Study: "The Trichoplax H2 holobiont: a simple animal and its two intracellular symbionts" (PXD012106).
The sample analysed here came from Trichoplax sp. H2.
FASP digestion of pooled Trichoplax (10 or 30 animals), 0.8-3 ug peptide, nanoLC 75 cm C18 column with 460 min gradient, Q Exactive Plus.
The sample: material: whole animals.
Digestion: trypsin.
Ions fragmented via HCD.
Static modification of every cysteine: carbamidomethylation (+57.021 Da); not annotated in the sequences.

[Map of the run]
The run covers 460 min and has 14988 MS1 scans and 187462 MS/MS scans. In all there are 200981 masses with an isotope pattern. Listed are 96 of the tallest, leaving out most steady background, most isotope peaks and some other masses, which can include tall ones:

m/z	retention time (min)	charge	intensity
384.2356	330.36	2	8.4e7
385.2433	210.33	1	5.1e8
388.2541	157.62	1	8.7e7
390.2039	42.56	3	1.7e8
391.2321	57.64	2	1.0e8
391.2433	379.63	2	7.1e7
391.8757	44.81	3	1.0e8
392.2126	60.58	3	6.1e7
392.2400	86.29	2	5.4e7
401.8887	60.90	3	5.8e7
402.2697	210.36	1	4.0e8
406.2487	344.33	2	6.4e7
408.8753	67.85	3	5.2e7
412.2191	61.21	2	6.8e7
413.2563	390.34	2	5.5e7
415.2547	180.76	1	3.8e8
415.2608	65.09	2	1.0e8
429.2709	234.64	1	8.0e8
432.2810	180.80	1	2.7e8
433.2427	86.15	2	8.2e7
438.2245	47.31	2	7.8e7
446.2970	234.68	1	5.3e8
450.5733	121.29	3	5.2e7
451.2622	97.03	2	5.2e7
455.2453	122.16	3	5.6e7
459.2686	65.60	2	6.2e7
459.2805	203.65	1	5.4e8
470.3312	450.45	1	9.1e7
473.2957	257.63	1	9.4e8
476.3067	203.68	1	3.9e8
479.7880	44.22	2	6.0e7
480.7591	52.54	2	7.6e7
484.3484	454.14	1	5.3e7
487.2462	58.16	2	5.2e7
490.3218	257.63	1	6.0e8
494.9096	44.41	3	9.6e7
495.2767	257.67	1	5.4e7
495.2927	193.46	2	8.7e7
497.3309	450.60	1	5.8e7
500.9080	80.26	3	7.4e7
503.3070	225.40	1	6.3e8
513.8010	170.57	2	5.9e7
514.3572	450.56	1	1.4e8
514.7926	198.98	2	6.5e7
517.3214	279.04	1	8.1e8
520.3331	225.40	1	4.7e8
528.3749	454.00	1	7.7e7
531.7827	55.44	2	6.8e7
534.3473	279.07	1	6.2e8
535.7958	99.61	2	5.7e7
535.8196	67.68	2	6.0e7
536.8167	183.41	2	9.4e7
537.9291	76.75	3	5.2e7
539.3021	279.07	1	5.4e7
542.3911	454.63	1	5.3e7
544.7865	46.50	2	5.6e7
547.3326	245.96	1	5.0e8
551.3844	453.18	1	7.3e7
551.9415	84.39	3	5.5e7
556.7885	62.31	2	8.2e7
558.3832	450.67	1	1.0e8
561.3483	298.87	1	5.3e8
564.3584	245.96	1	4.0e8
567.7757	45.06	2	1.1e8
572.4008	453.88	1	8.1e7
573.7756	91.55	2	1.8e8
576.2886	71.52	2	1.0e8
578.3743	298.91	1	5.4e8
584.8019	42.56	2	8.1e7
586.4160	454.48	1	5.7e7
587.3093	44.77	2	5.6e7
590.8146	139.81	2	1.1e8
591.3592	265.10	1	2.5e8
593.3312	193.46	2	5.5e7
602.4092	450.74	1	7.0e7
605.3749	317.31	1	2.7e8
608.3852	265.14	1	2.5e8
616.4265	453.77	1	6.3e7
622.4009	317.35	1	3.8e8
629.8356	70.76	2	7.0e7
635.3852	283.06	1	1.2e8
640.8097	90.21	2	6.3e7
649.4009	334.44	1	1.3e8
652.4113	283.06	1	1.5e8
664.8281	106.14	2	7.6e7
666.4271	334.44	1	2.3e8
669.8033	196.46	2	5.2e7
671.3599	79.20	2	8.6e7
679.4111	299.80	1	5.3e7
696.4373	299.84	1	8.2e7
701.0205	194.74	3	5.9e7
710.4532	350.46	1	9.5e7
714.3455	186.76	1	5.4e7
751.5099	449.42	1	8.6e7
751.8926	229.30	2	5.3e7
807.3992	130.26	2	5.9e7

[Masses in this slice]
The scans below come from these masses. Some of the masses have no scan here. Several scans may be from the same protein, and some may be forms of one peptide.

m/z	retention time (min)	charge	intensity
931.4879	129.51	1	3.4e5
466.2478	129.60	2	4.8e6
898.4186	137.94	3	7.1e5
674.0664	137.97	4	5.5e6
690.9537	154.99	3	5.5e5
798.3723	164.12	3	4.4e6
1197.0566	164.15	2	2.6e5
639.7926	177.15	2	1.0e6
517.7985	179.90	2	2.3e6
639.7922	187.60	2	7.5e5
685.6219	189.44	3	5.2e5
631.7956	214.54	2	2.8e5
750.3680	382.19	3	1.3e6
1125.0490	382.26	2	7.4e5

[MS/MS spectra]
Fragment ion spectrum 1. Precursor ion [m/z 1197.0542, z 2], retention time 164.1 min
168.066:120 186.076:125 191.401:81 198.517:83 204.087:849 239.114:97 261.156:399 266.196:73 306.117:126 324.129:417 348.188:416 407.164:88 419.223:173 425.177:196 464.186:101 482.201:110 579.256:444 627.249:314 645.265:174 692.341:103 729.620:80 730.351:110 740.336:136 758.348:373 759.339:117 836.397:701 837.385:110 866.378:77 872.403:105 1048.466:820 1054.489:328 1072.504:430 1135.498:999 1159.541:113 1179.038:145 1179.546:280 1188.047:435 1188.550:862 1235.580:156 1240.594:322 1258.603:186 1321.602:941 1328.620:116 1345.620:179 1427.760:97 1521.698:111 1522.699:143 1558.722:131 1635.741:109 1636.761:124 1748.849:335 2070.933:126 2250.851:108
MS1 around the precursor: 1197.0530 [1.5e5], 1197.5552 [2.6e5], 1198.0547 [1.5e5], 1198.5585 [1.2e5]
What each peak is: internal HT = 239.114 | y3 = 261.156 | b3-18 = 306.117 | b3 = 324.129 | y4 = 348.188 | b4-18 = 407.164 | y5 = 419.223 | b4 = 425.177 | b5-18 = 464.186 | b5 = 482.201 | y6 = 579.256 | b6-18 = 627.249 | b6 = 645.265 | y7 = 692.341 | a7 = 730.351 | b7-18 = 740.336 | b7 = 758.348 | y9 = 836.397 | b8 = 872.403 | y11 = 1048.466 | b10-18 = 1054.489 | b10 = 1072.504 | y12 = 1135.498 | b11 = 1159.541 | prec-18^2+ = 1188.047 | prec-17^2+ = 1188.550 | b12-18 = 1240.594 | b12 = 1258.603 | y14 = 1321.602 | b13-17 = 1328.620 | b13 = 1345.620 | y16 = 1521.698 | y16 13C = 1522.699 | y17 = 1635.741 | y18 = 1748.849
Sequences that fit:
#1 EGHTGYLNTVSVSPDGSLCASGGK | firm
Source protein: Small ribosomal subunit protein RACK1 (TRIADDRAFT_37621, B3RW27, Trichoplax adhaerens)

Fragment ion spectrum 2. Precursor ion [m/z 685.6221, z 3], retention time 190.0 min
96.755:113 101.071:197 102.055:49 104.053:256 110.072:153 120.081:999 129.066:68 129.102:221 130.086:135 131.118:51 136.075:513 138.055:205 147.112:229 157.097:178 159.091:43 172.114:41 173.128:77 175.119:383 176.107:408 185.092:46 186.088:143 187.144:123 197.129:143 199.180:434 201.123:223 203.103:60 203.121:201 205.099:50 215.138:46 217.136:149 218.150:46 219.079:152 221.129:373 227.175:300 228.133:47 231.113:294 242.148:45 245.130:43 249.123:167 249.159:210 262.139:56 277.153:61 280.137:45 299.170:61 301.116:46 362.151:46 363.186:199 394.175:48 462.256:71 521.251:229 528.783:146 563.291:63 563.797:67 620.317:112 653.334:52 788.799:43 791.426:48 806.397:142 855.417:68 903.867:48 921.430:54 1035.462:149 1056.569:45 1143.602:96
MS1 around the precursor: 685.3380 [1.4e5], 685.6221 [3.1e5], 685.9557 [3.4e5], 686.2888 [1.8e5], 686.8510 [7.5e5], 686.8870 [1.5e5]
What each peak is: imm(E) = 102.055 | imm(M) = 104.053 | imm(H) = 110.072 | imm(F) = 120.081 | imm(W) = 159.091 | y1 = 175.119 | a2 = 221.129 | b2-18 = 231.113 | b2 = 249.123 | b3-18 = 362.151 | y4 = 521.251 | y5 = 620.317 | y6 = 806.397 | y14^2+ = 903.867 | y7 = 921.430 | y8 = 1035.462
Sequences that fit:
#1 FTMVEDCHNDWVSCVR | good
Source protein: Small ribosomal subunit protein RACK1 (TRIADDRAFT_37621, B3RW27, Trichoplax adhaerens)

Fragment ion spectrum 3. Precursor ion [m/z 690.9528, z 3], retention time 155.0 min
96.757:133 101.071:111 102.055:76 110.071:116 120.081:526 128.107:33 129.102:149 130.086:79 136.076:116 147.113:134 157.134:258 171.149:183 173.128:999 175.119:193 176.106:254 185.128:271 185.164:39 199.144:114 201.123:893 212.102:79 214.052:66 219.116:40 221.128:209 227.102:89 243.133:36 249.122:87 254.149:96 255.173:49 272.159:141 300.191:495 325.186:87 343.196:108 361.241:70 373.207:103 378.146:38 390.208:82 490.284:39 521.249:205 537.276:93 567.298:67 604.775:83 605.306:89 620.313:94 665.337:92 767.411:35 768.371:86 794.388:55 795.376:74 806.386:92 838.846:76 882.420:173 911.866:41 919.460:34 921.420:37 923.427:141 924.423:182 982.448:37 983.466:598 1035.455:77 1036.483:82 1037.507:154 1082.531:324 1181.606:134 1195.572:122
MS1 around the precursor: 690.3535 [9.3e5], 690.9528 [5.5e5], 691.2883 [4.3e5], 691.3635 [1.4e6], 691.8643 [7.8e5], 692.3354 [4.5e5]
Against scan 2, the neutral mass is about 15.99 Da heavier. Shared peaks include that scan's b2, y1, y4, y5, y6, y7 and y8. Shifted by that mass, divided by the ion's charge: scan 2's y14^2+ to 911.866.
What each peak is: imm(E) = 102.055 | imm(H) = 110.071 | imm(F) = 120.081 | y1 = 175.119 | a2 = 221.128 | b2 = 249.122 | b3-18 = 378.146 | y4 = 521.249 | y5 = 620.313 | y6 = 806.386 | y14^2+ = 911.866 | y7 = 921.420 | y8 = 1035.455
Sequences that fit:
#1 FTM(ox)VEDCHNDWVSCVR | good
Source protein: Small ribosomal subunit protein RACK1 (TRIADDRAFT_37621, B3RW27, Trichoplax adhaerens)
Further peaks fit a co-eluting peptide: SIVVTNYDETIK (2+), giving y1 = 147.113 | b2 = 201.123 | b3 = 300.191 | y3 = 361.241 | y4 = 490.284 | y6 = 768.371 | y7 = 882.420 | y8 = 983.466 | y9 = 1082.531 | y10 = 1181.606

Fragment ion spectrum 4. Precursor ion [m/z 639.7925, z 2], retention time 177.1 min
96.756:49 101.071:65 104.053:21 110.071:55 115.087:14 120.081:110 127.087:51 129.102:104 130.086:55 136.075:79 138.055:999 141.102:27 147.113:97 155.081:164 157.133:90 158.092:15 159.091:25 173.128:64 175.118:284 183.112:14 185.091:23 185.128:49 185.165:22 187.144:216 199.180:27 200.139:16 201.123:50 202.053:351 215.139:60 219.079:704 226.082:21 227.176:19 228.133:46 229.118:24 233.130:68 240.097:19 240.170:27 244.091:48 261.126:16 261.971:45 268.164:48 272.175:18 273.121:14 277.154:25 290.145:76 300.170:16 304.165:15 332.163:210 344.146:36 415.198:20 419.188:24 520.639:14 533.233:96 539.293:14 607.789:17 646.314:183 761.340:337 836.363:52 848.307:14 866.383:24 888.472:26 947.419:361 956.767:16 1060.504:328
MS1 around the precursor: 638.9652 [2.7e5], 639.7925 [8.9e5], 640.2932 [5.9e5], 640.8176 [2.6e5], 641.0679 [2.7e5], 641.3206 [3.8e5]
What each peak is: imm(M) = 104.053 | b2-64 = 155.081 | y1-17 = 158.092 | imm(W) = 159.091 | y1 = 175.118 | internal LN-28 = 200.139 | internal DL-28 = 201.123 | b2 = 219.079 | internal NE-18 = 226.082 | internal LN = 228.133 | internal DL = 229.118 | internal M(ox)L-28 = 233.130 | internal NE = 244.091 | internal M(ox)L = 261.126 | b3-64 = 268.164 | internal LW-28 = 272.175 | y2-17 = 273.121 | y2 = 290.145 | internal LW = 300.170 | a3 = 304.165 | b3 = 332.163 | internal LWD = 415.198 | y3 = 419.188 | y4 = 533.233 | prec-64^2+ = 607.789 | y5 = 646.314 | y6 = 761.340 | y7 = 947.419 | y8 = 1060.504
Sequences that fit:
#1 AM(ox)LWDLNEDR | firm
Source protein: Small ribosomal subunit protein RACK1 (TRIADDRAFT_37621, B3RW27, Trichoplax adhaerens)

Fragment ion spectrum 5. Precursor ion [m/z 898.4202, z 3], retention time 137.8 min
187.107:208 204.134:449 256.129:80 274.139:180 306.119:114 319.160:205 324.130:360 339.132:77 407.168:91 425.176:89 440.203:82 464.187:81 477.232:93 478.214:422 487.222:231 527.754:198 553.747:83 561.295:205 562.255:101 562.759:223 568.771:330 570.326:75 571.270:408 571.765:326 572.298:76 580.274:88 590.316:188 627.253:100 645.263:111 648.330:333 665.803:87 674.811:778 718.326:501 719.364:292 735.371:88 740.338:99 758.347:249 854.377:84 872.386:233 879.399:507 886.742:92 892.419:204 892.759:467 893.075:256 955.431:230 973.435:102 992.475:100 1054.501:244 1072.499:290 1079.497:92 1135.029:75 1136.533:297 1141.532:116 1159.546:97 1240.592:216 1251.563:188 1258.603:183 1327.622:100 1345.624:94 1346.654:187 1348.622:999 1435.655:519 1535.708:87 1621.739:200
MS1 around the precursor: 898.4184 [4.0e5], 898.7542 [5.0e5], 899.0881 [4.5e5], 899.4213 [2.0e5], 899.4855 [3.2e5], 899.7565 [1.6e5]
Compared with scan 1, this peptide measures about 300.14 Da heavier. Shared peaks include that scan's b4, b6, b7, b8, b10, b11, b12 and b13. Shifted by that mass: that scan's y3 to 561.295 (y6 here), y4 to 648.330 (y7 here), y5 to 719.364 (y8 here), y6 to 879.399 (y9 here), y7 to 992.475 (y10 here).
What each peak is: y2-17 = 187.107 | y2 = 204.134 | internal SVS-18 = 256.129 | internal SVS = 274.139 | b3-18 = 306.119 | y3 = 319.160 | b3 = 324.130 | b4-18 = 407.168 | b4 = 425.176 | y9^2+ = 440.203 | b5-18 = 464.187 | b9-18^2+ = 478.214 | b9^2+ = 487.222 | b10-18^2+ = 527.754 | y6 = 561.295 | y12^2+ = 568.771 | b11-18^2+ = 571.270 | b11-17^2+ = 571.765 | b11^2+ = 580.274 | b6-18 = 627.253 | b6 = 645.263 | y7 = 648.330 | y14-18^2+ = 665.803 | y14^2+ = 674.811 | y15^2+ = 718.326 | y8 = 719.364 | b7-18 = 740.338 | b7 = 758.347 | b8-18 = 854.377 | b8 = 872.386 | y9 = 879.399 | prec-18^3+ = 892.419 | prec-18^3+ 13C = 892.759 | b9-18 = 955.431 | b9 = 973.435 | y10 = 992.475 | b10-18 = 1054.501 | b10 = 1072.499 | y23^2+ = 1135.029 | y12 = 1136.533 | b11-18 = 1141.532 | b11 = 1159.546 | b12-18 = 1240.592 | y13 = 1251.563 | b12 = 1258.603 | b13-18 = 1327.622 | b13 = 1345.624 | y14 = 1348.622 | y15 = 1435.655 | y17 = 1621.739
Sequences that fit:
#1 EGHTGYLNTVSVSPDGSLCASGGKDGK | firm
Source protein: Small ribosomal subunit protein RACK1 (TRIADDRAFT_37621, B3RW27, Trichoplax adhaerens)

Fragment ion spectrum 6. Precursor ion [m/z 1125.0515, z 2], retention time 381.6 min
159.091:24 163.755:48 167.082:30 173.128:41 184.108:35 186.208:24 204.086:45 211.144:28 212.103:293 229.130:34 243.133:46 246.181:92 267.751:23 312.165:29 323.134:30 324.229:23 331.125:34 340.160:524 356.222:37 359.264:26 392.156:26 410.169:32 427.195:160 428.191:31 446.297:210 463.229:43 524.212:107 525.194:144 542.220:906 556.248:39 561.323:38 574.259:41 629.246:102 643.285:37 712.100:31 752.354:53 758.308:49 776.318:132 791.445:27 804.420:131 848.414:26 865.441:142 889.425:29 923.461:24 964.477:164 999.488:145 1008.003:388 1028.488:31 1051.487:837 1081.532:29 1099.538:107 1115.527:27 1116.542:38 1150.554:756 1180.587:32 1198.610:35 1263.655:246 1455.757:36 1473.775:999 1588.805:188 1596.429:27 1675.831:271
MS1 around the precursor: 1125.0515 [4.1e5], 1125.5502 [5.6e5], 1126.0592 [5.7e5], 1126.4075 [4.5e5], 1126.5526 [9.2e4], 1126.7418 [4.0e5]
What each peak is: imm(W) = 159.091 | internal PN-28 = 184.108 | internal PL = 211.144 | internal PN = 212.103 | y2 = 246.181 | internal PLI = 324.229 | internal QSD = 331.125 | internal PNQ = 340.160 | y3 = 359.264 | internal SPNQ = 427.195 | b4-18 = 428.191 | y4 = 446.297 | internal PNQSD = 542.220 | b5-18 = 556.248 | y5 = 561.323 | b5 = 574.259 | b6-18 = 643.285 | b7-18 = 758.308 | b7 = 776.318 | y7 = 804.420 | y18-17^2+ = 999.488 | y18^2+ = 1008.003 | y9 = 1051.487 | b10-18 = 1081.532 | b10 = 1099.538 | prec-17^2+ = 1116.542 | y10 = 1150.554 | b11-18 = 1180.587 | b11 = 1198.610 | y13-18 = 1455.757 | y13 = 1473.775 | y14 = 1588.805 | y15 = 1675.831
Sequences that fit:
#1 FSPNQSDPLIVSCGWDSLVK | firm
Source protein: Small ribosomal subunit protein RACK1 (TRIADDRAFT_37621, B3RW27, Trichoplax adhaerens)

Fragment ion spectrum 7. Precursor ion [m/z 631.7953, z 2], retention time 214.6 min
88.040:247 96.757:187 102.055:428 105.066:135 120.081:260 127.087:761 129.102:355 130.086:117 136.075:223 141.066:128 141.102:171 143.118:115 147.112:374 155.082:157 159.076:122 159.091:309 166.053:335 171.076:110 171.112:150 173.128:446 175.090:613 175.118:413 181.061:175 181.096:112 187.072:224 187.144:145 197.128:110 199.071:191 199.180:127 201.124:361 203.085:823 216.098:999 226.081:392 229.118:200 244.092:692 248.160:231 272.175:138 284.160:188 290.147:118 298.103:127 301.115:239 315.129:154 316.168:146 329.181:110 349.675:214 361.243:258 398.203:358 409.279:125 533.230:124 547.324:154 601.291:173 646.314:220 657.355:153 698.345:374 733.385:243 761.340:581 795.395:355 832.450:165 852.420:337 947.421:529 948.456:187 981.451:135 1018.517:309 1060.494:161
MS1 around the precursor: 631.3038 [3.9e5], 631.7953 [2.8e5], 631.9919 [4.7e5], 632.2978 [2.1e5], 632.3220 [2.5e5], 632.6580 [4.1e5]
Compared with scan 4, this peptide measures about 15.99 Da lighter. Shared peaks include that scan's y1, y2, y4, y5, y6, y7 and y8. Shifted by that mass: scan 4's b2 to 203.085, b3 to 316.168.
What each peak is: imm(D) = 88.040 | imm(E) = 102.055 | imm(W) = 159.091 | a2 = 175.090 | y1 = 175.118 | b2 = 203.085 | y2 = 290.147 | b3 = 316.168 | y4 = 533.230 | y5 = 646.314 | y6 = 761.340 | y7 = 947.421 | y8 = 1060.494
Sequences that fit:
#1 AMLWDLNEDR | firm
Source protein: Small ribosomal subunit protein RACK1 (TRIADDRAFT_37621, B3RW27, Trichoplax adhaerens)

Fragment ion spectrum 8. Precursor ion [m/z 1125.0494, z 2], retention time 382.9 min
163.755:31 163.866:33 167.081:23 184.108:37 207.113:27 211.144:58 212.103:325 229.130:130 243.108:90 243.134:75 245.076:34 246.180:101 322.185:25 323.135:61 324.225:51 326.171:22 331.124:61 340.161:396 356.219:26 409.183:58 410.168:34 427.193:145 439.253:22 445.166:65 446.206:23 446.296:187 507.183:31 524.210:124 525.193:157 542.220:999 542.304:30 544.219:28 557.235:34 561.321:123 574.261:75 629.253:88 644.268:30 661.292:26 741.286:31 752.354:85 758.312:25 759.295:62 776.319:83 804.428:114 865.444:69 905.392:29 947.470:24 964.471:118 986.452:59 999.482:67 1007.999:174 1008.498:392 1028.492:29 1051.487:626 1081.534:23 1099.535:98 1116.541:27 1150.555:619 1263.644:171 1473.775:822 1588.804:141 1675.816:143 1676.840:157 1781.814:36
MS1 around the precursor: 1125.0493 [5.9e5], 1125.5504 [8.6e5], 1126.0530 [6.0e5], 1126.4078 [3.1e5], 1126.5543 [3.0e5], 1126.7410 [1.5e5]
Same precursor as scan 6. Recurring here: that scan's y5, y7, y9, y10, y13, y14, y15 and y18^2+.
What each peak is: internal PN-28 = 184.108 | a2 = 207.113 | internal PL = 211.144 | internal PN = 212.103 | internal NQ = 243.108 | y2 = 246.180 | internal PLI = 324.225 | internal DPL = 326.171 | internal QSD = 331.124 | internal PNQ = 340.161 | internal SPNQ = 427.193 | internal DPLI = 439.253 | internal NQSD = 445.166 | b4 = 446.206 | y4 = 446.296 | internal PNQSD = 542.220 | b5-17 = 557.235 | y5 = 561.321 | b5 = 574.261 | b6-17 = 644.268 | b6 = 661.292 | b7-18 = 758.312 | b7-17 = 759.295 | b7 = 776.319 | y7 = 804.428 | b9 = 986.452 | y18-17^2+ = 999.482 | y18^2+ = 1007.999 | y18^2+ 13C = 1008.498 | y9 = 1051.487 | b10-18 = 1081.534 | b10 = 1099.535 | prec-17^2+ = 1116.541 | y10 = 1150.555 | y11 = 1263.644 | y13 = 1473.775 | y14 = 1588.804 | y15 = 1675.816
Sequences that fit:
#1 FSPNQSDPLIVSCGWDSLVK | firm
Source protein: Small ribosomal subunit protein RACK1 (TRIADDRAFT_37621, B3RW27, Trichoplax adhaerens)

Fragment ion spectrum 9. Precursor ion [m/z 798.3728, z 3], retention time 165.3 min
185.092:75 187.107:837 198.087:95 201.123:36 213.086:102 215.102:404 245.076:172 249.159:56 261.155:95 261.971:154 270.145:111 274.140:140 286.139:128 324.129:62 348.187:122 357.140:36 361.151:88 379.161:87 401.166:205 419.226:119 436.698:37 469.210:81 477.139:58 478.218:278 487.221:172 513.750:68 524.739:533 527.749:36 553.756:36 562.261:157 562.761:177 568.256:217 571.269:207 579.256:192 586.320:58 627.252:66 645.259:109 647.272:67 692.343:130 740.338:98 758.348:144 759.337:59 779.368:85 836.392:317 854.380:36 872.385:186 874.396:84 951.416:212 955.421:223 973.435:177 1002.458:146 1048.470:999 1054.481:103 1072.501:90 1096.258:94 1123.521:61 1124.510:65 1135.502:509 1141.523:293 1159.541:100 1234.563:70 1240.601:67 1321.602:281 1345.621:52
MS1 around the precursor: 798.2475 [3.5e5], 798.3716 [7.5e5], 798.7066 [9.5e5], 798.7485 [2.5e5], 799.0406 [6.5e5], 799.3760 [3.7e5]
The same neutral mass as scan 1, in a different charge state. The peaks in common include that scan's y4, y5, y6, y7, y9, y11, y12 and y14.
What each peak is: internal SP = 185.092 | y2-17 = 187.107 | internal TV = 201.123 | internal PD = 213.086 | y3 = 261.155 | internal SVS = 274.140 | b3 = 324.129 | y4 = 348.187 | internal SPDG = 357.140 | internal SLC = 361.151 | y5 = 419.226 | b8^2+ = 436.698 | b9-18^2+ = 478.218 | b9^2+ = 487.221 | y11^2+ = 524.739 | b10-18^2+ = 527.749 | y12^2+ = 568.256 | b11-18^2+ = 571.269 | y6 = 579.256 | b6-18 = 627.252 | b6 = 645.259 | y7 = 692.343 | b7-18 = 740.338 | b7 = 758.348 | y8 = 779.368 | y9 = 836.392 | b8-18 = 854.380 | b8 = 872.385 | y10 = 951.416 | b9-18 = 955.421 | b9 = 973.435 | y11 = 1048.470 | b10-18 = 1054.481 | b10 = 1072.501 | y23-18^2+ = 1123.521 | y12 = 1135.502 | b11-18 = 1141.523 | b11 = 1159.541 | y13 = 1234.563 | b12-18 = 1240.601 | y14 = 1321.602 | b13 = 1345.621
Sequences that fit:
#1 EGHTGYLNTVSVSPDGSLCASGGK | firm
Source protein: Small ribosomal subunit protein RACK1 (TRIADDRAFT_37621, B3RW27, Trichoplax adhaerens)

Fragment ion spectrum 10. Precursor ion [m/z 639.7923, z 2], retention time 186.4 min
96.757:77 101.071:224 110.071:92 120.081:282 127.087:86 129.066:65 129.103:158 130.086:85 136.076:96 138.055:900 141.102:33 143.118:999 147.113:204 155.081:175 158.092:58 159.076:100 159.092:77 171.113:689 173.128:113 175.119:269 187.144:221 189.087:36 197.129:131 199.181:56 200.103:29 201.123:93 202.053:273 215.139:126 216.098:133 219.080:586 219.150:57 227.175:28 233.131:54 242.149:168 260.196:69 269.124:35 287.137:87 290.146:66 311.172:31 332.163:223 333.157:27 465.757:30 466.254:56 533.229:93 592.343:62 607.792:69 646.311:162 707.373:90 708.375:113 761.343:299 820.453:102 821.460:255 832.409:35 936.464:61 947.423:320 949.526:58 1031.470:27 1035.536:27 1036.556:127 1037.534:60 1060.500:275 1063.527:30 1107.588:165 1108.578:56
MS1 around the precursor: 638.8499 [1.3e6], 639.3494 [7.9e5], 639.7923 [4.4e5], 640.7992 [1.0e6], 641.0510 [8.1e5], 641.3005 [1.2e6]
Same precursor as scan 4, but 9 min later. The peaks in common include scan 4's b3, y1, y2, y4, y5, y6, y7 and y8.
What each peak is: b2-64 = 155.081 | y1-17 = 158.092 | imm(W) = 159.092 | y1 = 175.119 | b2 = 219.080 | y2 = 290.146 | b3 = 332.163 | y4 = 533.229 | prec-64^2+ = 607.792 | y5 = 646.311 | y6 = 761.343 | y7 = 947.423 | y8 = 1060.500
Sequences that fit:
#1 AM(ox)LWDLNEDR | firm
Source protein: Small ribosomal subunit protein RACK1 (TRIADDRAFT_37621, B3RW27, Trichoplax adhaerens)
Further peaks fit a co-eluting peptide: AVASQLDANFLK (2+), giving y1 = 147.113 | b2 = 171.113 | b3 = 242.149 | y2 = 260.196 | y5 = 592.343 | y6 = 707.373 | y7 = 820.453

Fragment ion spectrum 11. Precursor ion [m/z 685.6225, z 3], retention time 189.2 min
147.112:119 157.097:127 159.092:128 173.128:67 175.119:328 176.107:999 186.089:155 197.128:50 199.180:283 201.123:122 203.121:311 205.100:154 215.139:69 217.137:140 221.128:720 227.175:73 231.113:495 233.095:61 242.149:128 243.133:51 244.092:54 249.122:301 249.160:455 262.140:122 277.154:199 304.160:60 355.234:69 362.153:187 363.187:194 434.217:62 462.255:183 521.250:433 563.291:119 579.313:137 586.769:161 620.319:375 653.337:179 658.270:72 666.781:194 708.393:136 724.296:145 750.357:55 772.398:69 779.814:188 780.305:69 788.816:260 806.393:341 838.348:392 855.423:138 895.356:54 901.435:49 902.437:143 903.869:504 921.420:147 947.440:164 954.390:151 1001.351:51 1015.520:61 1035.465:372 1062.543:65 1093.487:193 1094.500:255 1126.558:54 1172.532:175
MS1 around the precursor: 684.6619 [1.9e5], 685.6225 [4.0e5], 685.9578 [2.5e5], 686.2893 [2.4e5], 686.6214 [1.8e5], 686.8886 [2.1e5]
Same precursor as scan 2. Recurring here: that scan's b2, y1, y4, y5, y6, y7, y8 and y14^2+.
What each peak is: imm(W) = 159.092 | y1 = 175.119 | internal TM-28 = 205.100 | a2 = 221.128 | b2-18 = 231.113 | internal TM = 233.095 | b2 = 249.122 | b3-18 = 362.153 | y3 = 434.217 | y4 = 521.250 | y9^2+ = 586.769 | y5 = 620.319 | y10-17^2+ = 658.270 | y10^2+ = 666.781 | y11^2+ = 724.296 | y12-18^2+ = 779.814 | y12-17^2+ = 780.305 | y12^2+ = 788.816 | y6 = 806.393 | y13^2+ = 838.348 | y14-17^2+ = 895.356 | y14^2+ = 903.869 | y7 = 921.420 | y15^2+ = 954.390 | y8 = 1035.465 | y9 = 1172.532
Sequences that fit:
#1 FTMVEDCHNDWVSCVR | firm
Source protein: Small ribosomal subunit protein RACK1 (TRIADDRAFT_37621, B3RW27, Trichoplax adhaerens)

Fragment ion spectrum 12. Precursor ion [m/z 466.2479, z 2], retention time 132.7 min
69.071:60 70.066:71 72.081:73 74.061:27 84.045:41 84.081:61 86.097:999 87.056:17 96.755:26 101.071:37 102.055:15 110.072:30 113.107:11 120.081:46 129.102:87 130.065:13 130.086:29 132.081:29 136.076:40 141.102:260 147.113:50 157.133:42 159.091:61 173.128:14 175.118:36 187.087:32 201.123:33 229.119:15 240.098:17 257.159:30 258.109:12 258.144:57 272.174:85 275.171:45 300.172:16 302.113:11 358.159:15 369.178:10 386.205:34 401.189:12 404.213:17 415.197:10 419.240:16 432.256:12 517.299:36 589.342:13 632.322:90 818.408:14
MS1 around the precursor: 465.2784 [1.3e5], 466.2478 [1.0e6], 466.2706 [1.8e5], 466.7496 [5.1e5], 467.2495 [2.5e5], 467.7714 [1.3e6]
What each peak is: imm(E-18) = 84.045 | imm(K-17) = 84.081 | imm(L/I) = 86.097 | imm(Q) = 101.071 | imm(E) = 102.055 | y1-18 = 129.102 | y1-17 = 130.086 | y1 = 147.113 | imm(W) = 159.091 | internal DL-28 = 201.123 | internal DL = 229.119 | internal EQ-18 = 240.098 | y2-18 = 257.159 | internal EQ = 258.109 | y2-17 = 258.144 | a2 = 272.174 | y2 = 275.171 | b2 = 300.172 | internal WD = 302.113 | internal DLE = 358.159 | y3-18 = 386.205 | y6-17^2+ = 401.189 | y3 = 404.213 | b3 = 415.197 | y4 = 517.299 | y5 = 632.322 | y6 = 818.408
Sequences that fit:
#1 IWDLEQK | firm
Source protein: Small ribosomal subunit protein RACK1 (TRIADDRAFT_37621, B3RW27, Trichoplax adhaerens)

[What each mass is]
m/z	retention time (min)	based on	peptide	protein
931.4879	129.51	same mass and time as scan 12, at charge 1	IWDLEQK	Small ribosomal subunit protein RACK1 (B3RW27)
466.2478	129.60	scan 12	IWDLEQK	Small ribosomal subunit protein RACK1 (B3RW27)
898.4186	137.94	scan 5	EGHTGYLNTVSVSPDGSLCASGGKDGK	Small ribosomal subunit protein RACK1 (B3RW27)
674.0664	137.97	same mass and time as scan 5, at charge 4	EGHTGYLNTVSVSPDGSLCASGGKDGK	Small ribosomal subunit protein RACK1 (B3RW27)
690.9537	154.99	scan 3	FTM(ox)VEDCHNDWVSCVR	Small ribosomal subunit protein RACK1 (B3RW27)
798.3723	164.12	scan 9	EGHTGYLNTVSVSPDGSLCASGGK	Small ribosomal subunit protein RACK1 (B3RW27)
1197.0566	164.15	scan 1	EGHTGYLNTVSVSPDGSLCASGGK	Small ribosomal subunit protein RACK1 (B3RW27)
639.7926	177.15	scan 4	AM(ox)LWDLNEDR	Small ribosomal subunit protein RACK1 (B3RW27)
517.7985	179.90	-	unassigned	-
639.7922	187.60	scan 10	AM(ox)LWDLNEDR	Small ribosomal subunit protein RACK1 (B3RW27)
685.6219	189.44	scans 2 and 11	FTMVEDCHNDWVSCVR	Small ribosomal subunit protein RACK1 (B3RW27)
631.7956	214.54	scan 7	AMLWDLNEDR	Small ribosomal subunit protein RACK1 (B3RW27)
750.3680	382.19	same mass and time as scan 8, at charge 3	FSPNQSDPLIVSCGWDSLVK	Small ribosomal subunit protein RACK1 (B3RW27)
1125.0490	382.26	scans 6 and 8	FSPNQSDPLIVSCGWDSLVK	Small ribosomal subunit protein RACK1 (B3RW27)

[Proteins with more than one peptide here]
- Scans 1, 2, 3, 4, 5, 6, 7, 8, 9, 10, 11 and 12: 6 peptides of Small ribosomal subunit protein RACK1 (TRIADDRAFT_37621, B3RW27, Trichoplax adhaerens). These scans cover residues 141-176, 190-226 and 259-265 of its 322 residues.